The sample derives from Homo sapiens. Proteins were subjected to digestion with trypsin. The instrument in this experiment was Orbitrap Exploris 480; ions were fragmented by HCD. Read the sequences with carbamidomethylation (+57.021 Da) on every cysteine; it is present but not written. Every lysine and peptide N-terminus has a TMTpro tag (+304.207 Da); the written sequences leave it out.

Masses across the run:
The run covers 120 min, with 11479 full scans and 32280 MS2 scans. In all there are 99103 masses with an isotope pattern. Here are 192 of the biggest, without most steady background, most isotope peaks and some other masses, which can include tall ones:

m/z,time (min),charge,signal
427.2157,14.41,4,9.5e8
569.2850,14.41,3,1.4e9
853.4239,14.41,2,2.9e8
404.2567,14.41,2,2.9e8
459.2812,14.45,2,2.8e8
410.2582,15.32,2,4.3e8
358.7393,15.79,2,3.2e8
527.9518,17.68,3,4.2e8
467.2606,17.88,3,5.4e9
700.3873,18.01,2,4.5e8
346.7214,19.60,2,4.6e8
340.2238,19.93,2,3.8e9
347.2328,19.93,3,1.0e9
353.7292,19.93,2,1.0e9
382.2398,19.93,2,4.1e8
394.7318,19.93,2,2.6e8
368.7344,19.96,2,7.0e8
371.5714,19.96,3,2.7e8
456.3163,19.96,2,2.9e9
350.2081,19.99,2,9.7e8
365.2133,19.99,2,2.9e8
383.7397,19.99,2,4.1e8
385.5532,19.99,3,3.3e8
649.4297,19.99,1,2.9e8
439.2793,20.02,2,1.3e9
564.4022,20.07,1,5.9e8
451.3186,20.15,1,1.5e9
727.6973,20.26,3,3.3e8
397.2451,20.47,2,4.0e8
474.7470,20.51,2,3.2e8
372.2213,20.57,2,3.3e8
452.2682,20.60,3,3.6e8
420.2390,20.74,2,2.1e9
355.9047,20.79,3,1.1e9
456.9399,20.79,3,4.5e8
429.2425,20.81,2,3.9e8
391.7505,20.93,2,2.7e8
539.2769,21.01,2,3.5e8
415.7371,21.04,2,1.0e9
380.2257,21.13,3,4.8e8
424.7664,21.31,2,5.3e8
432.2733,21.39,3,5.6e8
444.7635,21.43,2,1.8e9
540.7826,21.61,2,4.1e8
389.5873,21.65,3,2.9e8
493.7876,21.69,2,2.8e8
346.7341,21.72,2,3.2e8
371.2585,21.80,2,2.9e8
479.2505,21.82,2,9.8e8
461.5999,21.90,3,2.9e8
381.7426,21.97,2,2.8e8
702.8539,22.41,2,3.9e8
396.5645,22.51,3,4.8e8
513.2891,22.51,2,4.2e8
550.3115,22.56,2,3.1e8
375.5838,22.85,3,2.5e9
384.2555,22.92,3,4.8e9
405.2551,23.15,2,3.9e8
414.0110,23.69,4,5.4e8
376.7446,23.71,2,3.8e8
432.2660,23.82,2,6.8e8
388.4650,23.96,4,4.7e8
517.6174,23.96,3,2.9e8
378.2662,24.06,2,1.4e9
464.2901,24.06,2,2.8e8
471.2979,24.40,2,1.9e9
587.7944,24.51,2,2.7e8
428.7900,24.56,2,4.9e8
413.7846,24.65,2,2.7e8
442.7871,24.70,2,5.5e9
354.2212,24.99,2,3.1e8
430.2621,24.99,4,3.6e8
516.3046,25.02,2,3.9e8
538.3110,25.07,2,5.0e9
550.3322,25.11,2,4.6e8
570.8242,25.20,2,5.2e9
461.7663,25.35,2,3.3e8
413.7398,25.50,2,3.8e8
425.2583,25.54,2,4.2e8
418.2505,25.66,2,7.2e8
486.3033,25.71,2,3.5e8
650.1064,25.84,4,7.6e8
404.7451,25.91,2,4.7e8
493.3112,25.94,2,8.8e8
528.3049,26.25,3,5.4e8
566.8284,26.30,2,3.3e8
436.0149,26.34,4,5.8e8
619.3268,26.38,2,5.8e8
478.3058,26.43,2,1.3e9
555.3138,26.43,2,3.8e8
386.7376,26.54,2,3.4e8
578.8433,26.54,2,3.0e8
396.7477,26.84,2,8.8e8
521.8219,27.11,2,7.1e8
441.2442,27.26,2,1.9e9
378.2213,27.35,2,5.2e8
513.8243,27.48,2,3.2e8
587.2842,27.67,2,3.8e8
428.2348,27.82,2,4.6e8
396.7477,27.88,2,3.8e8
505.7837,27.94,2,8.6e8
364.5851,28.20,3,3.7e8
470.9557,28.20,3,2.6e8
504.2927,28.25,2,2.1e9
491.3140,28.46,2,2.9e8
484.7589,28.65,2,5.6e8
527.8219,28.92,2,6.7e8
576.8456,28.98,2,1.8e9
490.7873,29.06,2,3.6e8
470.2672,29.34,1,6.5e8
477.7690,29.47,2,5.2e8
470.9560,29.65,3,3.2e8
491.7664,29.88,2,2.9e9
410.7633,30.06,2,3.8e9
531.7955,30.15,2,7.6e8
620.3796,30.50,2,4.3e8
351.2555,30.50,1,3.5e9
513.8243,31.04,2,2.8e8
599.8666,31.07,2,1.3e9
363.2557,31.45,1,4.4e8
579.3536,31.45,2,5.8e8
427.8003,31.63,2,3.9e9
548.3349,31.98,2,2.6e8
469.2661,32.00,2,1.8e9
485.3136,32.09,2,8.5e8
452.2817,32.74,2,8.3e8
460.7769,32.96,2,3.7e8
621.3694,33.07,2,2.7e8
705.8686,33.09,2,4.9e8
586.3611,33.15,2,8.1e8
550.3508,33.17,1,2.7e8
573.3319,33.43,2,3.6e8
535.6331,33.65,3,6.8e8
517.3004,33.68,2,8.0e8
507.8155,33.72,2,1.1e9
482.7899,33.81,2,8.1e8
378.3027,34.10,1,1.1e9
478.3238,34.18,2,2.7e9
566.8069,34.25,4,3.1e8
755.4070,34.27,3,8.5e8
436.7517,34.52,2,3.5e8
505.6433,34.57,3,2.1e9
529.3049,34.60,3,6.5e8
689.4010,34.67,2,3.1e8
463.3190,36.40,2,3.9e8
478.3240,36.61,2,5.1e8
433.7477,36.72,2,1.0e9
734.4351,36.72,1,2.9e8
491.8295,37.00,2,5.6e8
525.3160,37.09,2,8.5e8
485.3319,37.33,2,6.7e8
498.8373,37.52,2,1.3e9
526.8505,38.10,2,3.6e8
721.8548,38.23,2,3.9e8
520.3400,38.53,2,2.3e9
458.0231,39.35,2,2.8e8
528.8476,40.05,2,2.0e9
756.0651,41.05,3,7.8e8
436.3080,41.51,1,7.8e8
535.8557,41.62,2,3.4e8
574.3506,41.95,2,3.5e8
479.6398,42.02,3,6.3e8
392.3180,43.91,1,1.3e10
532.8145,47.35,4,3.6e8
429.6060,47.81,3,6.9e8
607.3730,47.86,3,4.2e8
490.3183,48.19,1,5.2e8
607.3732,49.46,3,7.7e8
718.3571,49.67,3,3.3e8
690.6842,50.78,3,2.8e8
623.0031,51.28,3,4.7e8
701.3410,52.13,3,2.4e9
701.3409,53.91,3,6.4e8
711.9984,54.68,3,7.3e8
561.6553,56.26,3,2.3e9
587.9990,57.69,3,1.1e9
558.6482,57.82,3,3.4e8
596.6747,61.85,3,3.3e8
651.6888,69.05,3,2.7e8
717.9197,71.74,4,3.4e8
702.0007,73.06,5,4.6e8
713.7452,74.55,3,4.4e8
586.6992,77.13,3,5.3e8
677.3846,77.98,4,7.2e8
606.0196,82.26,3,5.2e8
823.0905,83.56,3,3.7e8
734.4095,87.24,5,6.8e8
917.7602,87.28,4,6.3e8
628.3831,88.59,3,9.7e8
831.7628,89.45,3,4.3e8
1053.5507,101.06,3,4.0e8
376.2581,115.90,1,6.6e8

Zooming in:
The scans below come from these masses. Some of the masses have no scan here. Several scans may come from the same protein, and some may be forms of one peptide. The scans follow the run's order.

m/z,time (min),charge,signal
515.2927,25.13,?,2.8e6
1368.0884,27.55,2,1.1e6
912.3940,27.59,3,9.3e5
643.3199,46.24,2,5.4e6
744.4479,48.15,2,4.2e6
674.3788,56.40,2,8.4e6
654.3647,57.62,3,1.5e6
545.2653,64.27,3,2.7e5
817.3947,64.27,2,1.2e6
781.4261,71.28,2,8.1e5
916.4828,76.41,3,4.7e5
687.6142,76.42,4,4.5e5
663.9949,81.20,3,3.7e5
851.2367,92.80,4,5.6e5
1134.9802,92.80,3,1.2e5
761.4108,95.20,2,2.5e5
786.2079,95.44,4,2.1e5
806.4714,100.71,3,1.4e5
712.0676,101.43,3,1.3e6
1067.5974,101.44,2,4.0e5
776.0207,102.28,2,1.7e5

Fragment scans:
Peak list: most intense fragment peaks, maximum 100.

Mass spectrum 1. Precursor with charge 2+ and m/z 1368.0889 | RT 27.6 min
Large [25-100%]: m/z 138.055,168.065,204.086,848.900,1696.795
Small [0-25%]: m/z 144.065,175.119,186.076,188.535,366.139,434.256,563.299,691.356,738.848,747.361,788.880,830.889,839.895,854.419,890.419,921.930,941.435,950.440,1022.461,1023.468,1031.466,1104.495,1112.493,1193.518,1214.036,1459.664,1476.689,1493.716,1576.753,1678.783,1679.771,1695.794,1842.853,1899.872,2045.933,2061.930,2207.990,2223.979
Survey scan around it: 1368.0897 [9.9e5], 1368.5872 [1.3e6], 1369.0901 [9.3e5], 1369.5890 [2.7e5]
Possible identities:
1. EEQYN[+1241.4545]STYR | 90%
From: Immunoglobulin gamma-1 heavy chain (P0DOX5) (or a close relative)
Marked peaks: 175.119: y1, 434.256: b1, 563.299: b2, 691.356: b3, 854.419: b4, 138.055: oxonium HexNAc fragment, 144.065: oxonium HexNAc fragment, 168.065: oxonium HexNAc-2H2O, 186.076: oxonium HexNAc-H2O, 204.086: oxonium HexNAc, 366.139: oxonium HexHexNAc, 747.361: Y0++, 848.900: Y1++, 921.930: Y1+Fuc++, 1023.468: Y2+Fuc++, 1031.466: Y3++, 1112.493: Y4++, 1193.518: Y5++, 1493.716: Y0, 1696.795: Y1, 1842.853: Y1+Fuc, 1899.872: Y2, 2045.933: Y2+Fuc, 2061.930: Y3, 2223.979: Y4

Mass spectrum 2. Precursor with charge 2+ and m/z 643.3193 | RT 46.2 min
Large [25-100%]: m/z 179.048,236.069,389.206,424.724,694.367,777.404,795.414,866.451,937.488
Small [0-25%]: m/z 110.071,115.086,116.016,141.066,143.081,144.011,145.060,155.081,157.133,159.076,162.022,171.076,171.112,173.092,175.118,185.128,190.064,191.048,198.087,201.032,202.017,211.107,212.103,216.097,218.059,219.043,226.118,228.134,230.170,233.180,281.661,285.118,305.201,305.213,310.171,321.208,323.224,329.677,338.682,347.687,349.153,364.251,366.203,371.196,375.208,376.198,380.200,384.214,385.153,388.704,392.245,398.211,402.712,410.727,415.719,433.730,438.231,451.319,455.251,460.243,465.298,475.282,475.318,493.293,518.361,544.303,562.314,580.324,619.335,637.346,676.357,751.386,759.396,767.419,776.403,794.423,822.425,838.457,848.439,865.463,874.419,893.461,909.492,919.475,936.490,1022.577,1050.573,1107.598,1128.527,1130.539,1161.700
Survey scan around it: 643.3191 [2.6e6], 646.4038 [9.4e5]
Possible identities:
1. STSGGTAALGC | 99%
From: Immunoglobulin gamma-1 heavy chain (P0DOX5) (or a close relative)
Marked peaks: 179.048: y1, 236.069: y2, 349.153: y3, 392.245: b1, 493.293: b2, 580.324: b3, 637.346: b4, 694.367: b5, 795.414: b6, 866.451: b7, 937.488: b8, 1050.573: b9, 1107.598: b10, 218.059: y2-H2O, 475.282: b2-H2O, 562.314: b3-H2O, 619.335: b4-H2O, 676.357: b5-H2O, 777.404: b6-H2O, 848.439: b7-H2O, 919.475: b8-H2O, 364.251: a1, 465.298: a2, 767.419: a6, 838.457: a7, 909.492: a8, 1022.577: a9, 115.086: int AA-CO, 141.066: int GT-H2O, 143.081: int AA, 145.060: int SG, 155.081: int TA-H2O, 157.133: int AL-CO, 159.076: int GT, 171.112: int LG, 173.092: int TA, 185.128: int AL, 198.087: int GGT-H2O, 216.097: int GGT, 305.213: intact tag

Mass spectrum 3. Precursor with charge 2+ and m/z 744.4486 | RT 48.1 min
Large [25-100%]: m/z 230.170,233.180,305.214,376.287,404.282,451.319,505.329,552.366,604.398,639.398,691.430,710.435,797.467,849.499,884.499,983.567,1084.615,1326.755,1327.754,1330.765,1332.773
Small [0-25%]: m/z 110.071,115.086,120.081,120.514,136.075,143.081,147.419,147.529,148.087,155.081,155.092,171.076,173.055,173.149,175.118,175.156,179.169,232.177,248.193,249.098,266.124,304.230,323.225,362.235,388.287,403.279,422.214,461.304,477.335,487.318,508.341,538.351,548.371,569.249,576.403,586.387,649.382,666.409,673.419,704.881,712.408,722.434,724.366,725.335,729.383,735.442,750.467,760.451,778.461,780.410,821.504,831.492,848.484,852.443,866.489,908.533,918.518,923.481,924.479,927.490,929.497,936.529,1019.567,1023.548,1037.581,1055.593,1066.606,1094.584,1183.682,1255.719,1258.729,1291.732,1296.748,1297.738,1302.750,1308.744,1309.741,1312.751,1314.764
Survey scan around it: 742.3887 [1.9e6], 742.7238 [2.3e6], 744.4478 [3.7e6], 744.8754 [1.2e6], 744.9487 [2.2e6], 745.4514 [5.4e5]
Possible identities:
1. VTVSSASTK | 99%
From: Immunoglobulin gamma-1 heavy chain (P0DOX5)
Marked peaks: 451.319: y1, 552.366: y2, 639.398: y3, 710.435: y4, 797.467: y5, 884.499: y6, 983.567: y7, 1084.615: y8, 404.282: b1, 505.329: b2, 604.398: b3, 691.430: b4, 778.461: b5, 849.499: b6, 936.529: b7, 1037.581: b8, 866.489: y6-H2O, 1066.606: y8-H2O, 487.318: b2-H2O, 586.387: b3-H2O, 673.419: b4-H2O, 760.451: b5-H2O, 831.492: b6-H2O, 918.518: b7-H2O, 1019.567: b8-H2O, 376.287: a1, 477.335: a2, 576.403: a3, 750.467: a5, 821.504: a6, 908.533: a7, 735.442: p-H2O++, 305.214: intact tag

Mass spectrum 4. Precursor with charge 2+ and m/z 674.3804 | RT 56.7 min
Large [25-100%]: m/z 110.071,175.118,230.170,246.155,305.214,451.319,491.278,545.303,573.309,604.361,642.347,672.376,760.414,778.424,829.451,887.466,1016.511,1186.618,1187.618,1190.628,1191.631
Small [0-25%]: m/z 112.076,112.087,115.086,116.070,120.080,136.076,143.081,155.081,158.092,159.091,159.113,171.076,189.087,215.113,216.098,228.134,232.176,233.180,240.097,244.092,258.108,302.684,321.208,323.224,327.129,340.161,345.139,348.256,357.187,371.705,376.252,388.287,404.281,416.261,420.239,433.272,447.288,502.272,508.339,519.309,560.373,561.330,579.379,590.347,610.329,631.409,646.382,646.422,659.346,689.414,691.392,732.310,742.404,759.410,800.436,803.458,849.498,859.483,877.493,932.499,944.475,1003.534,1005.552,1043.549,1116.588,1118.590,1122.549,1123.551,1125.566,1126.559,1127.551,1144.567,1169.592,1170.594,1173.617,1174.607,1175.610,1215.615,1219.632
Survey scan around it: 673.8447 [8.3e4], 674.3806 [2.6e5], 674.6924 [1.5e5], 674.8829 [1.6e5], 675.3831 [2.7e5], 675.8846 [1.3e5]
Possible identities:
1. VDAVGGEALGR | 99%
From: Hemoglobin subunit delta (HBD, P02042) (or a close relative)
Marked peaks: 175.118: y1, 416.261: y4, 545.303: y5, 659.346: y7, 829.451: y9, 944.475: y10, 404.281: b1, 519.309: b2, 590.347: b3, 689.414: b4, 803.458: b6, 932.499: b7, 1003.534: b8, 158.092: y1-NH3, 215.113: y2-NH3, 112.087: Imm-R-NH3, 305.214: intact tag

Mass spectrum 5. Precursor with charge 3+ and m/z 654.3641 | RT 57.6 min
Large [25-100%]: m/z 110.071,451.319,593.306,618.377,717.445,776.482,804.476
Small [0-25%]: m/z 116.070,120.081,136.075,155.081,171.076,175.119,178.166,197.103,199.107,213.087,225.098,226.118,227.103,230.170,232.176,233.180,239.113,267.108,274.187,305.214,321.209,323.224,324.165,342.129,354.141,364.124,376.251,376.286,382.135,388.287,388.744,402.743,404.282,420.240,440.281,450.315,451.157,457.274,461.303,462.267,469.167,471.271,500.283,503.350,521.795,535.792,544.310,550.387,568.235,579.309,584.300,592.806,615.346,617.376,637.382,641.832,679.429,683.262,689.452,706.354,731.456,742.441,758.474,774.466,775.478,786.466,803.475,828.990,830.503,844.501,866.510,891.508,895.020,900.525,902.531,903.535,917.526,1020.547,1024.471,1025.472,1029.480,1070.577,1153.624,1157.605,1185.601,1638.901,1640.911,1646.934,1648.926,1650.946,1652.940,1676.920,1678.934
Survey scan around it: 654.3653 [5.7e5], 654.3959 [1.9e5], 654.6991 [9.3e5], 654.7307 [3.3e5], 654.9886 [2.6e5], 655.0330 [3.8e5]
Possible identities:
1. VVDVSHEDPEVK | 99%
From: Immunoglobulin gamma-1 heavy chain (P0DOX5) (or a close relative)
Marked peaks: 451.319: y1, 550.387: y2, 679.429: y3, 776.482: y4, 388.744: y4++, 891.508: y5, 1020.547: y6, 1157.605: y7, 579.309: y7++, 404.282: b1, 503.350: b2, 618.377: b3, 717.445: b4, 804.476: b5, 471.271: b6++, 1070.577: b7, 535.792: b7++, 1185.601: b8, 593.306: b8++, 641.832: b9++, 706.354: b10++, 758.474: y4-H2O, 786.466: b5-H2O, 462.267: b6-H2O++, 584.300: b8-H2O++, 376.286: a1, 689.452: a4, 197.103: int SH-CO, 199.107: int PE-CO, 213.087: int DP, 225.098: int SH, 227.103: int PE, 239.113: int HE-CO, 267.108: int HE, 324.165: int VSH, 342.129: int EDP, 354.141: int SHE, 364.124: int HED-H2O, 382.135: int HED, 469.167: int SHED, 110.071: Imm-H, 305.214: intact tag

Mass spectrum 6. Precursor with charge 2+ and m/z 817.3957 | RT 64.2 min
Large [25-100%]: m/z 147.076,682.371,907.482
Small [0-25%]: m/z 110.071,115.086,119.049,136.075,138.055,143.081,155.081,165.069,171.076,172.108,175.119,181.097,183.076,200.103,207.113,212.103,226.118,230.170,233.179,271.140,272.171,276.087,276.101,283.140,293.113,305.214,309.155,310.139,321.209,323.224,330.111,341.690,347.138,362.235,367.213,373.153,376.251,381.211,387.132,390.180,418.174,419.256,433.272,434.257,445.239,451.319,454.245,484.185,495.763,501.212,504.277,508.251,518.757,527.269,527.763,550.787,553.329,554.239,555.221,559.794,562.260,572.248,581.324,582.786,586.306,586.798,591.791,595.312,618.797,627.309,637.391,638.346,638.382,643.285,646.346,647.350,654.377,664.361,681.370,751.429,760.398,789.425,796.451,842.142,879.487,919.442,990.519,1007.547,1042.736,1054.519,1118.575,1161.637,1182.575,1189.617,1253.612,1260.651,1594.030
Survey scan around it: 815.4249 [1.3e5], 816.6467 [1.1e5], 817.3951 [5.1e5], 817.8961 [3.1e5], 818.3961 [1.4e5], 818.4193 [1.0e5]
Possible identities:
1. EFTPQM[+15.9949]QAAYQ | 99%
From: Hemoglobin subunit delta (HBD, P02042) (or a close relative)
Marked peaks: 147.076: y1, 310.139: y2, 434.257: b1, 581.324: b2, 682.371: b3, 907.482: b5, 1054.519: b6, 1182.575: b7, 1253.612: b8, 293.113: y2-NH3, 664.361: b3-H2O, 990.519: b6-CH4SO, 1118.575: b7-CH4SO, 1189.617: b8-CH4SO, 1260.651: b9-CH4SO, 553.329: a2, 654.377: a3, 879.487: a5, 115.086: int AA-CO, 143.081: int AA, 172.108: int QA-CO, 200.103: int QA, 226.118: int PQ, 271.140: int QAA, 276.101: int QM[+15.9949], 347.138: int M[+15.9949]QA, 373.153: int PQM[+15.9949], 418.174: int M[+15.9949]QAA, 501.212: int PQM[+15.9949]Q, 572.248: int PQM[+15.9949]QA, 643.285: int PQM[+15.9949]QAA, 136.075: Imm-Y, 305.214: intact tag

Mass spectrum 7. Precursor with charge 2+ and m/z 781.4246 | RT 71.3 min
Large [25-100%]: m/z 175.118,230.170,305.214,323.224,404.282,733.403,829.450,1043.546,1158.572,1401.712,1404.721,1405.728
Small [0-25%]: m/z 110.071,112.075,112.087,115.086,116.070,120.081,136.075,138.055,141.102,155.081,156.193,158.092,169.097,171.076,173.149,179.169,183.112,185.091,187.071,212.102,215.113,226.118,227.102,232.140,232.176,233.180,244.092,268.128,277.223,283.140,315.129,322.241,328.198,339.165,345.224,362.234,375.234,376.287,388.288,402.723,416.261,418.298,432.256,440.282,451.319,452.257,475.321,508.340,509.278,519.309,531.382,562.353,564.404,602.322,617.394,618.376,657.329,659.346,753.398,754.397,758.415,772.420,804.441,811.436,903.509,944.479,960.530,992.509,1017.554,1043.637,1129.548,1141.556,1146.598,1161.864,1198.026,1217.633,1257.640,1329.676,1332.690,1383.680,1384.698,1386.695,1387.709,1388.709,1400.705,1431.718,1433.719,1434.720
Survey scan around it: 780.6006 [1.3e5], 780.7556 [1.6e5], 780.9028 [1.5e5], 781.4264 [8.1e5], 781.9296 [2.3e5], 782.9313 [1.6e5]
Relative to scan 4, the neutral mass is about 214.09 Da heavier. Shared peaks include that scan's b1, y1, y4, y7, y9 and y10. Shifted by that mass: that scan's b2 to 733.403 (b4 here), b3 to 804.441 (b5 here), b4 to 903.509 (b6 here), b6 to 1017.554 (b8 here), b7 to 1146.598 (b9 here).
Possible identities:
1. VN[+0.9840]VDAVGGEALGR | 99%
From: Hemoglobin subunit delta (HBD, P02042) (or a close relative)
Marked peaks: 175.118: y1, 232.140: y2, 345.224: y3, 416.261: y4, 602.322: y6, 659.346: y7, 758.415: y8, 829.450: y9, 944.479: y10, 1043.546: y11, 1158.572: y12, 404.282: b1, 519.309: b2, 618.376: b3, 733.403: b4, 804.441: b5, 903.509: b6, 960.530: b7, 1017.554: b8, 1146.598: b9, 1217.633: b10, 158.092: y1-NH3, 215.113: y2-NH3, 328.198: y3-NH3, 811.436: y9-H2O, 1141.556: y12-NH3, 376.287: a1, 772.420: p-H2O++, 244.092: int GGE, 315.129: int GGEA, 112.087: Imm-R-NH3, 305.214: intact tag

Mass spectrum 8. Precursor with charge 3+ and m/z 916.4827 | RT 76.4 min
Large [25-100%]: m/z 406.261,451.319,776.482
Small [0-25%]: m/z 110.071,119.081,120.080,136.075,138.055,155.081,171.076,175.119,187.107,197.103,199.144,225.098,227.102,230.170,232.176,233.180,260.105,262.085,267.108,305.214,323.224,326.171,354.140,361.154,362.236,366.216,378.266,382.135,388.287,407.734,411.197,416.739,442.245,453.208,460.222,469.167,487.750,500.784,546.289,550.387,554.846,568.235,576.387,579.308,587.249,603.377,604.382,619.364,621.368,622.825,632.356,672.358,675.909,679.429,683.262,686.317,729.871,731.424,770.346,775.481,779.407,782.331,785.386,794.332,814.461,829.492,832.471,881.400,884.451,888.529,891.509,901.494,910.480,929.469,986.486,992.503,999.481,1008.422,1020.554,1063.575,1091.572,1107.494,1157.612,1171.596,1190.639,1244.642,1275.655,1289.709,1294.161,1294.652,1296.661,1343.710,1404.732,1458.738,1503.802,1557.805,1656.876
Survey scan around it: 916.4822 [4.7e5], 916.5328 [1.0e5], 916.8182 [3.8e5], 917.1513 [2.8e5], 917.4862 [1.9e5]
Relative to scan 5, the neutral mass is about 786.36 Da heavier. Recurring here: scan 5's y1, y2, y3, y4, y5, y6, y7 and y7++. Moved by the same mass, divided by the ion's charge: scan 5's b1 to 1190.639 (b8 here), b2 to 1289.709 (b9 here), b3 to 1404.732 (b10 here), b4 to 1503.802 (b11 here), b8++ to 986.486 (b15++ here).
Possible identities:
1. TPEVTCVVVDVSHEDPEVK | 99%
From: Immunoglobulin gamma-1 heavy chain (P0DOX5) (or a close relative)
Marked peaks: 451.319: y1, 550.387: y2, 679.429: y3, 776.482: y4, 891.509: y5, 1020.554: y6, 1157.612: y7, 579.308: y7++, 1244.642: y8, 622.825: y8++, 1343.710: y9, 672.358: y9++, 1458.738: y10, 729.871: y10++, 1557.805: y11, 779.407: y11++, 1656.876: y12, 1171.596: y18++, 406.261: b1, 632.356: b3, 731.424: b4, 832.471: b5, 992.503: b6, 1091.572: b7, 1190.639: b8, 1289.709: b9, 1404.732: b10, 1503.802: b11, 986.486: b15++, 814.461: b5-H2O, 378.266: a1, 1063.575: a7, 910.480: p-H2O+++, 187.107: int VS, 197.103: int SH-CO, 199.144: int VV, 225.098: int SH, 227.102: int PE, 260.105: int CV, 262.085: int TC, 267.108: int HE, 326.171: int PEV, 354.140: int SHE, 361.154: int VTC, 382.135: int HED, 453.208: int VSHE, 460.222: int VTCV, 469.167: int SHED, 587.249: int PEVTC, 686.317: int PEVTCV, 110.071: Imm-H, 305.214: intact tag

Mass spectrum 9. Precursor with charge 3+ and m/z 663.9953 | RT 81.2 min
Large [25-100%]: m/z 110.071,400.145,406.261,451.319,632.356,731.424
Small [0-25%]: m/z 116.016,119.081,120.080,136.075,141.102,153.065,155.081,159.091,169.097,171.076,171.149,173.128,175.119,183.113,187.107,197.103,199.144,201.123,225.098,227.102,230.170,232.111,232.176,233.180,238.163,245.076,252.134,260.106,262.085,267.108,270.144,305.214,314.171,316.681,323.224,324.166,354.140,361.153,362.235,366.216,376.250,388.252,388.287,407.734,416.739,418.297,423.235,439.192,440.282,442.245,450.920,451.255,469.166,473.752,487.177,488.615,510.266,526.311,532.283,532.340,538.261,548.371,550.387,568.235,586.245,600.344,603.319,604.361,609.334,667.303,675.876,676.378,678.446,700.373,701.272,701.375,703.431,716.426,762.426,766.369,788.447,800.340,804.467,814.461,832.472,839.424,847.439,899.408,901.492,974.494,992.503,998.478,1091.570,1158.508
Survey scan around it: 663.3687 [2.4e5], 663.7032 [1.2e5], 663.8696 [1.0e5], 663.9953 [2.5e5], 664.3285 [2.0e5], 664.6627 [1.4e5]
Compared with scan 8, this peptide measures about 757.46 Da lighter. The peaks in common include scan 8's b1, b3, b4, b5, b6 and b7. Shifted by that mass: scan 8's y7 to 400.145 (y3 here), y8 to 487.177 (y4 here), y9 to 586.245 (y5 here), y10 to 701.272 (y6 here), y11 to 800.340 (y7 here).
Possible identities:
1. TPEVTCVVVDVSHED | 99%
From: Immunoglobulin gamma-1 heavy chain (P0DOX5) (or a close relative)
Marked peaks: 400.145: y3, 487.177: y4, 586.245: y5, 701.272: y6, 800.340: y7, 899.408: y8, 998.478: y9, 1158.508: y10, 406.261: b1, 632.356: b3, 731.424: b4, 832.472: b5, 992.503: b6, 1091.570: b7, 245.076: y2-H2O, 469.166: y4-H2O, 568.235: y5-H2O, 814.461: b5-H2O, 974.494: b6-H2O, 604.361: a3, 703.431: a4, 169.097: int VS-H2O, 171.149: int VV-CO, 173.128: int VT-CO, 183.113: int VT-H2O, 187.107: int VS, 197.103: int SH-CO, 199.144: int VV, 201.123: int VT, 225.098: int SH, 227.102: int PE, 232.111: int CV-CO, 260.106: int CV, 262.085: int TC, 267.108: int HE, 314.171: int VVD, 324.166: int VSH, 354.140: int SHE, 361.153: int VTC, 439.192: int DVSH, 110.071: Imm-H, 305.214: intact tag

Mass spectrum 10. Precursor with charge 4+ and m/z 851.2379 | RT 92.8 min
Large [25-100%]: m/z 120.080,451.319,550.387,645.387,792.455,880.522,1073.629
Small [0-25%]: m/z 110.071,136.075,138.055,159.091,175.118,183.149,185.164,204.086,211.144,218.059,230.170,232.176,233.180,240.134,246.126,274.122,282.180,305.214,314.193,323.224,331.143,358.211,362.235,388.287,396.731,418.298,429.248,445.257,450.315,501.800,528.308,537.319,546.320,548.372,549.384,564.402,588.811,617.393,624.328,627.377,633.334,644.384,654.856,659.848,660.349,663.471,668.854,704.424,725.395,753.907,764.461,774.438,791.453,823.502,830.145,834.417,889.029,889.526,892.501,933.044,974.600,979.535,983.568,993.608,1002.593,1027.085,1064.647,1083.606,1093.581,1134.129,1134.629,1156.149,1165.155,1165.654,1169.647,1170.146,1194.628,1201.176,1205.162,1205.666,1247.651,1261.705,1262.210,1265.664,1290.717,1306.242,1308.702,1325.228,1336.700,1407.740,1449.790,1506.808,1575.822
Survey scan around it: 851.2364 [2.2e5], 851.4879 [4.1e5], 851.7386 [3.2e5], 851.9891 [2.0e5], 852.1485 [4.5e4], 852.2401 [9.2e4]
Possible identities:
1. GPSVFPLAPSSKSTSGGTAALGCLVK | 99%
From: Immunoglobulin gamma-1 heavy chain (P0DOX5) (or a close relative)
Marked peaks: 451.319: y1, 550.387: y2, 663.471: y3, 823.502: y4, 880.522: y5, 993.608: y6, 1064.647: y7, 1165.155: y18++, 362.235: b1, 546.320: b3, 645.387: b4, 792.455: b5, 1002.593: b7, 1073.629: b8, 889.029: b12++, 1083.606: b17++, 1134.129: b18++, 1169.647: b19++, 1205.162: b20++, 1261.705: b21++, 1156.149: y18-H2O++, 528.308: b3-H2O, 627.377: b4-H2O, 774.438: b5-H2O, 617.393: a4, 764.461: a5, 974.600: a7, 183.149: int PL-CO, 211.144: int PL, 218.059: int GC, 246.126: int CL-CO, 274.122: int CL, 282.180: int PLA, 331.143: int LGC, 358.211: int FPL, 429.248: int FPLA, 704.424: int PSSK, 791.453: int PSSKS, 892.501: int PSSKST, 120.080: Imm-F, 305.214: intact tag, 889.526: b12++ iso1, 1165.654: y18++ iso1, 1170.146: b19++ iso1, 1262.210: b21++ iso1

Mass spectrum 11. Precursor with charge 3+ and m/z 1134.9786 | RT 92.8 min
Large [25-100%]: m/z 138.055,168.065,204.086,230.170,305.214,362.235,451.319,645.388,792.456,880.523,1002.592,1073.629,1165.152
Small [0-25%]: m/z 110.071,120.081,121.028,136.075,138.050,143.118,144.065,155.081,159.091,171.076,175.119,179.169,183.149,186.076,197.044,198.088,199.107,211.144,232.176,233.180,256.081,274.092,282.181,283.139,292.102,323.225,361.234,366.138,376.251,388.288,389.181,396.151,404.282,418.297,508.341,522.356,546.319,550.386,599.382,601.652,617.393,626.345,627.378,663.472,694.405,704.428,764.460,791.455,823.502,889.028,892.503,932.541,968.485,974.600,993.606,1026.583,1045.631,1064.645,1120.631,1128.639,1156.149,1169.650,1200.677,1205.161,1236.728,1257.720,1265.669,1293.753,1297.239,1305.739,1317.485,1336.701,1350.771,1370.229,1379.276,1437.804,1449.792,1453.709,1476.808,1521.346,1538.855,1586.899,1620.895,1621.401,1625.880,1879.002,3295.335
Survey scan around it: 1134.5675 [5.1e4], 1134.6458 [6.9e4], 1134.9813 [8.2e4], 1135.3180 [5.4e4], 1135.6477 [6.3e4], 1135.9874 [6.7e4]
Possible identities:
1. GPSVFPLAPSSKSTSGGTAALGCLVK isolated at M+1 | 99%
From: Immunoglobulin gamma-1 heavy chain (P0DOX5) (or a close relative)
Marked peaks: 451.319: y1, 550.386: y2, 663.472: y3, 823.502: y4, 880.523: y5, 993.606: y6, 1064.645: y7, 1236.728: y9, 1293.753: y10, 1350.771: y11, 1437.804: y12, 1538.855: y13, 1625.880: y14, 1165.152: y18++, 1200.677: y19++, 1305.739: y21++, 1379.276: y22++, 362.235: b1, 546.319: b3, 645.388: b4, 792.456: b5, 1002.592: b7, 1073.629: b8, 1257.720: b10, 889.028: b12++, 932.541: b13++, 1026.583: b15++, 1169.650: b19++, 1205.161: b20++, 1370.229: b23++, 1156.149: y18-H2O++, 1297.239: y21-NH3++, 627.378: b4-H2O, 617.393: a4, 764.460: a5, 974.600: a7, 1045.631: a8, 1128.639: p-H2O+++, 183.149: int PL-CO, 211.144: int PL, 282.181: int PLA, 694.405: int SSKS, 704.428: int PSSK, 791.455: int PSSKS, 892.503: int PSSKST, 120.081: Imm-F, 305.214: intact tag

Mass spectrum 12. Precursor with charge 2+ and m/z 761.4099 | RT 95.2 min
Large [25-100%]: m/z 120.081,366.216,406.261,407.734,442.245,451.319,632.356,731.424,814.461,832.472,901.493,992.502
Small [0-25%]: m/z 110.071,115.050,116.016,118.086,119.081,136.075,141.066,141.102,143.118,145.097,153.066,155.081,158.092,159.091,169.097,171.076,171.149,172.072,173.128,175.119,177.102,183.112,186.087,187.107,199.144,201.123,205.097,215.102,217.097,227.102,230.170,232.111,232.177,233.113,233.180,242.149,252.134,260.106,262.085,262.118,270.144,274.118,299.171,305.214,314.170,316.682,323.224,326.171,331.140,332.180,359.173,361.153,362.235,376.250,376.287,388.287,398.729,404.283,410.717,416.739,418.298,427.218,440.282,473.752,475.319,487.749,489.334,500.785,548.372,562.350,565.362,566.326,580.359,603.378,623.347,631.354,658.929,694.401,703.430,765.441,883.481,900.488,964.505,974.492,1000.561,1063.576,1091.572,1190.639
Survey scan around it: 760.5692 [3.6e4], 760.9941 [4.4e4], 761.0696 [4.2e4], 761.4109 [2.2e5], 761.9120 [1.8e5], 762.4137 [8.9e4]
Against scan 9, the neutral mass is about 468.16 Da lighter. Recurring here: scan 9's b1, b3, b4, b5, b6 and b7. Shifted by that mass: that scan's y5 to 118.086 (y1 here), y6 to 233.113 (y2 here), y7 to 332.180 (y3 here).
Possible identities:
1. TPEVTCVVVDV | 99%
From: Immunoglobulin gamma-1 heavy chain (P0DOX5) (or a close relative)
Marked peaks: 118.086: y1, 233.113: y2, 332.180: y3, 406.261: b1, 632.356: b3, 731.424: b4, 832.472: b5, 992.502: b6, 1091.572: b7, 1190.639: b8, 215.102: y2-H2O, 314.170: y3-H2O, 814.461: b5-H2O, 974.492: b6-H2O, 475.319: a2, 703.430: a4, 964.505: a6, 1063.576: a7, 326.171: int PEV, 359.173: int CVV, 361.153: int VTC, 427.218: int PEVT, 305.214: intact tag

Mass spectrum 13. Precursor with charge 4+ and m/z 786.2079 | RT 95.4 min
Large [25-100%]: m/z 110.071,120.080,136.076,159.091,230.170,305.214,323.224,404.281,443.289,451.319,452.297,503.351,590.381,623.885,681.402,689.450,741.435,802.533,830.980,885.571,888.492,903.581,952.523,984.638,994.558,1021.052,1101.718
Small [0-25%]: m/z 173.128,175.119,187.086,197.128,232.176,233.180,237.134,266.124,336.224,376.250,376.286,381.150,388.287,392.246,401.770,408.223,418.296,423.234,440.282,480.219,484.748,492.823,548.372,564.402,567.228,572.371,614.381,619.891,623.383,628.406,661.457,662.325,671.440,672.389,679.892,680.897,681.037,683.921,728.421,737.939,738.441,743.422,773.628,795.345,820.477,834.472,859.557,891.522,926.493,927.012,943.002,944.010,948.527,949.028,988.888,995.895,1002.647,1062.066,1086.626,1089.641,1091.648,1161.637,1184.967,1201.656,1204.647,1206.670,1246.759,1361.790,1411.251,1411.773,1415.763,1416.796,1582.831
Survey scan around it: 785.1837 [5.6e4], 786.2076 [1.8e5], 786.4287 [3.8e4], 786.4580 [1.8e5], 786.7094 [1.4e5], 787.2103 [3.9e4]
Possible identities:
1. VVSVLTVLHQDWLN[+0.9840]GKEYK | 80%
2. VVSVLTVLHQ[+0.9840]DWLNGKEYK | 10%
From: Immunoglobulin gamma-1 heavy chain (P0DOX5) (or a close relative)
Marked peaks (first sequence): 451.319: y1, 614.381: y2, 743.422: y3, 404.281: b1, 503.351: b2, 590.381: b3, 689.450: b4, 802.533: b5, 903.581: b6, 1002.647: b7, 1062.066: y12-NH3++, 1161.637: y14-H2O++, 572.371: b3-H2O, 671.440: b4-H2O, 885.571: b6-H2O, 984.638: b7-H2O, 376.286: a1, 661.457: a4, 381.150: int HQD, 567.228: int HQDW, 110.071: Imm-H, 136.076: Imm-Y, 159.091: Imm-W, 305.214: intact tag

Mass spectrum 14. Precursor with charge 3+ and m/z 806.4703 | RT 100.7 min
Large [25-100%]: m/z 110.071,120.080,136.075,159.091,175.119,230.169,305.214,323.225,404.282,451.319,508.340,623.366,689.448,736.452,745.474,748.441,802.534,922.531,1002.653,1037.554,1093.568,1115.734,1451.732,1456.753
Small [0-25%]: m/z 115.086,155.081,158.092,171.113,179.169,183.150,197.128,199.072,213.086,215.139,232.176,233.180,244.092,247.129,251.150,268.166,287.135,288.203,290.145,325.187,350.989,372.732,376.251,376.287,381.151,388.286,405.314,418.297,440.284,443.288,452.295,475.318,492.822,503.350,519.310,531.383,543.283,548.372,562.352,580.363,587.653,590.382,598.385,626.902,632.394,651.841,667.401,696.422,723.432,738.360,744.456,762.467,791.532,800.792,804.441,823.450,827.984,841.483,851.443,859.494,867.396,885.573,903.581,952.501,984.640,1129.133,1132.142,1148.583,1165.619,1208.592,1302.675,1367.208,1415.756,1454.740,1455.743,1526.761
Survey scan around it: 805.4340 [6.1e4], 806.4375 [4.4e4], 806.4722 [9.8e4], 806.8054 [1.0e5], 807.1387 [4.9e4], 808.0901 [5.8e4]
Possible identities:
1. VVSVLTVLHQDWLN[+0.9840]GK | 99%
From: Immunoglobulin gamma-1 heavy chain (P0DOX5) (or a close relative)
Marked peaks: 451.319: y1, 508.340: y2, 623.366: y3, 736.452: y4, 922.531: y5, 1037.554: y6, 1165.619: y7, 1302.675: y8, 651.841: y8++, 1415.756: y9, 404.282: b1, 503.350: b2, 590.382: b3, 689.448: b4, 802.534: b5, 903.581: b6, 1002.653: b7, 1115.734: b8, 626.902: b9++, 748.441: b11++, 841.483: b12++, 1148.583: y7-NH3, 885.573: b6-H2O, 984.640: b7-H2O, 376.287: a1, 800.792: p-NH3+++, 197.128: int LT-H2O, 215.139: int LT, 244.092: int QD, 251.150: int LH, 381.151: int HQD, 110.071: Imm-H, 159.091: Imm-W, 305.214: intact tag

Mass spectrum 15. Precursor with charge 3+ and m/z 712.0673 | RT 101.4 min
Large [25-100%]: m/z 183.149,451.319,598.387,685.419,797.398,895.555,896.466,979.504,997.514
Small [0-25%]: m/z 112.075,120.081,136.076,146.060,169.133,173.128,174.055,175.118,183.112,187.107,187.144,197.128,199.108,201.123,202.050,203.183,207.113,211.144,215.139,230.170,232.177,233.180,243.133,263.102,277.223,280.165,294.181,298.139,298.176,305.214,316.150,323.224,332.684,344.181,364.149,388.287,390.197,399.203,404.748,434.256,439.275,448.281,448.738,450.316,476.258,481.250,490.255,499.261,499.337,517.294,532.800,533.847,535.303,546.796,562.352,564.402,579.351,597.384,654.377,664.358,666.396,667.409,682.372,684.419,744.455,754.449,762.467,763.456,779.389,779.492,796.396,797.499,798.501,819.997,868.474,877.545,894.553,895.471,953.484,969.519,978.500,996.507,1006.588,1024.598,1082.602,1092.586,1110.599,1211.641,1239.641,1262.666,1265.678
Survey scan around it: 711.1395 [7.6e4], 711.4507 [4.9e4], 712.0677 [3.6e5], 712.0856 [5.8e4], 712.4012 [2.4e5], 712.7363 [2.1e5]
Possible identities:
1. ETFDVTLEPLSFK | 99%
From: Coagulation factor XIII A chain (F13A1, P00488)
Marked peaks: 451.319: y1, 598.387: y2, 685.419: y3, 798.501: y4, 895.555: y5, 448.281: y5++, 1024.598: y6, 434.256: b1, 535.303: b2, 682.372: b3, 797.398: b4, 896.466: b5, 997.514: b6, 1110.599: b7, 1239.641: b8, 667.409: y3-H2O, 877.545: y5-H2O, 439.275: y5-H2O++, 1006.588: y6-H2O, 517.294: b2-H2O, 664.358: b3-H2O, 779.389: b4-H2O, 979.504: b6-H2O, 1092.586: b7-H2O, 654.377: a3, 868.474: a5, 969.519: a6, 1082.602: a7, 1211.641: a8, 173.128: int VT-CO, 183.112: int VT-H2O, 183.149: int PL-CO, 187.144: int TL-CO, 197.128: int TL-H2O, 201.123: int VT, 211.144: int PL, 215.139: int TL, 243.133: int LE, 263.102: int FD, 280.165: int PLS-H2O, 298.139: int DVT-H2O, 298.176: int PLS, 316.150: int DVT, 344.181: int TLE, 364.149: int TFD, 120.081: Imm-F, 305.214: intact tag

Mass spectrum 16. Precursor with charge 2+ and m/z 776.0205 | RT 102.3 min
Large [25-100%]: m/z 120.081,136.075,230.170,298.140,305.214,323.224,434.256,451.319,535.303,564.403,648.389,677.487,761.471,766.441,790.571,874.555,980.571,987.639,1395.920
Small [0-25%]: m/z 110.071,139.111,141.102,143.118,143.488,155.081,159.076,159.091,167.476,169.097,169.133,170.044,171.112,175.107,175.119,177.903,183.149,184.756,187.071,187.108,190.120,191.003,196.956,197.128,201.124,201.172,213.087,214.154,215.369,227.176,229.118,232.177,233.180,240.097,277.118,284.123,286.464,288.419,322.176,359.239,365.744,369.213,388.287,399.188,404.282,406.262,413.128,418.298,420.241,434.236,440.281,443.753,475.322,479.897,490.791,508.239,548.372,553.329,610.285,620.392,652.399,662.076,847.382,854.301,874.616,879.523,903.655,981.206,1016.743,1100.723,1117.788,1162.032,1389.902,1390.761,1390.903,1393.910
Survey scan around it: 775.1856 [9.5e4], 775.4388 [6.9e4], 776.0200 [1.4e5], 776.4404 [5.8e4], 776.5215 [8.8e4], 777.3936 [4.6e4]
Possible identities:
1. ETLILLLK | 99%
From: von Willebrand factor A domain-containing protein 5A (VWA5A, O00534)
Marked peaks: 451.319: y1, 564.403: y2, 677.487: y3, 790.571: y4, 903.655: y5, 1016.743: y6, 1117.788: y7, 434.256: b1, 535.303: b2, 648.389: b3, 761.471: b4, 874.555: b5, 987.639: b6, 1100.723: b7, 406.262: a1, 620.392: a3, 305.214: intact tag

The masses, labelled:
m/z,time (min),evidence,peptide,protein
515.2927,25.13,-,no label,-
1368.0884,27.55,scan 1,EEQYN[+1241.4545]STYR,Immunoglobulin gamma-1 heavy chain (P0DOX5) (or a close relative)
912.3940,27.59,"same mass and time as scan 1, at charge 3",EEQYN[+1241.4545]STYR,Immunoglobulin gamma-1 heavy chain (P0DOX5) (or a close relative)
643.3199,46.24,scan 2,STSGGTAALGC,Immunoglobulin gamma-1 heavy chain (P0DOX5) (or a close relative)
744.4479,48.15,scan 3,VTVSSASTK,Immunoglobulin gamma-1 heavy chain (P0DOX5)
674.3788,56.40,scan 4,VDAVGGEALGR,HBD (or a close relative)
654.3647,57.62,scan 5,VVDVSHEDPEVK,Immunoglobulin gamma-1 heavy chain (P0DOX5) (or a close relative)
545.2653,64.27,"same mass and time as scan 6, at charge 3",EFTPQM[+15.9949]QAAYQ,HBD (or a close relative)
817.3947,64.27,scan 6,EFTPQM[+15.9949]QAAYQ,HBD (or a close relative)
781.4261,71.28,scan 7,VN[+0.9840]VDAVGGEALGR,HBD (or a close relative)
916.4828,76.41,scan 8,TPEVTCVVVDVSHEDPEVK,Immunoglobulin gamma-1 heavy chain (P0DOX5) (or a close relative)
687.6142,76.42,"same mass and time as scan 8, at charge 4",TPEVTCVVVDVSHEDPEVK,Immunoglobulin gamma-1 heavy chain (P0DOX5) (or a close relative)
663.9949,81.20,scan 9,TPEVTCVVVDVSHED,Immunoglobulin gamma-1 heavy chain (P0DOX5) (or a close relative)
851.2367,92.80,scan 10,GPSVFPLAPSSKSTSGGTAALGCLVK,Immunoglobulin gamma-1 heavy chain (P0DOX5) (or a close relative)
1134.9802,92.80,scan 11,GPSVFPLAPSSKSTSGGTAALGCLVK isolated at M+1,Immunoglobulin gamma-1 heavy chain (P0DOX5) (or a close relative)
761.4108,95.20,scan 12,TPEVTCVVVDV,Immunoglobulin gamma-1 heavy chain (P0DOX5) (or a close relative)
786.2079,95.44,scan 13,VVSVLTVLHQDWLN[+0.9840]GKEYK (uncertain),Immunoglobulin gamma-1 heavy chain (P0DOX5) (or a close relative)
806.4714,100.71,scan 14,VVSVLTVLHQDWLN[+0.9840]GK,Immunoglobulin gamma-1 heavy chain (P0DOX5) (or a close relative)
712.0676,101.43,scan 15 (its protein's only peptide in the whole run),ETFDVTLEPLSFK,F13A1 (rests on one peptide)
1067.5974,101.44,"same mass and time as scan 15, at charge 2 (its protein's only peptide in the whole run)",ETFDVTLEPLSFK,F13A1 (rests on one peptide)
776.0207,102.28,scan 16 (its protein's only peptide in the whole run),ETLILLLK,VWA5A (rests on one peptide)

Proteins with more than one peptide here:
- Scans 1, 2, 3, 5, 8, 9, 10, 11, 12, 13 and 14: 10 peptides of Immunoglobulin gamma-1 heavy chain (P0DOX5). These scans cover residues 115-149, 258-276 and 295-322 of its 449 residues. 9 of the peptides could also come from a close relative.
- Scans 4, 6 and 7: 3 peptides of Hemoglobin subunit delta (HBD, P02042). These scans cover residues 19-31 and 122-132 of its 147 residues.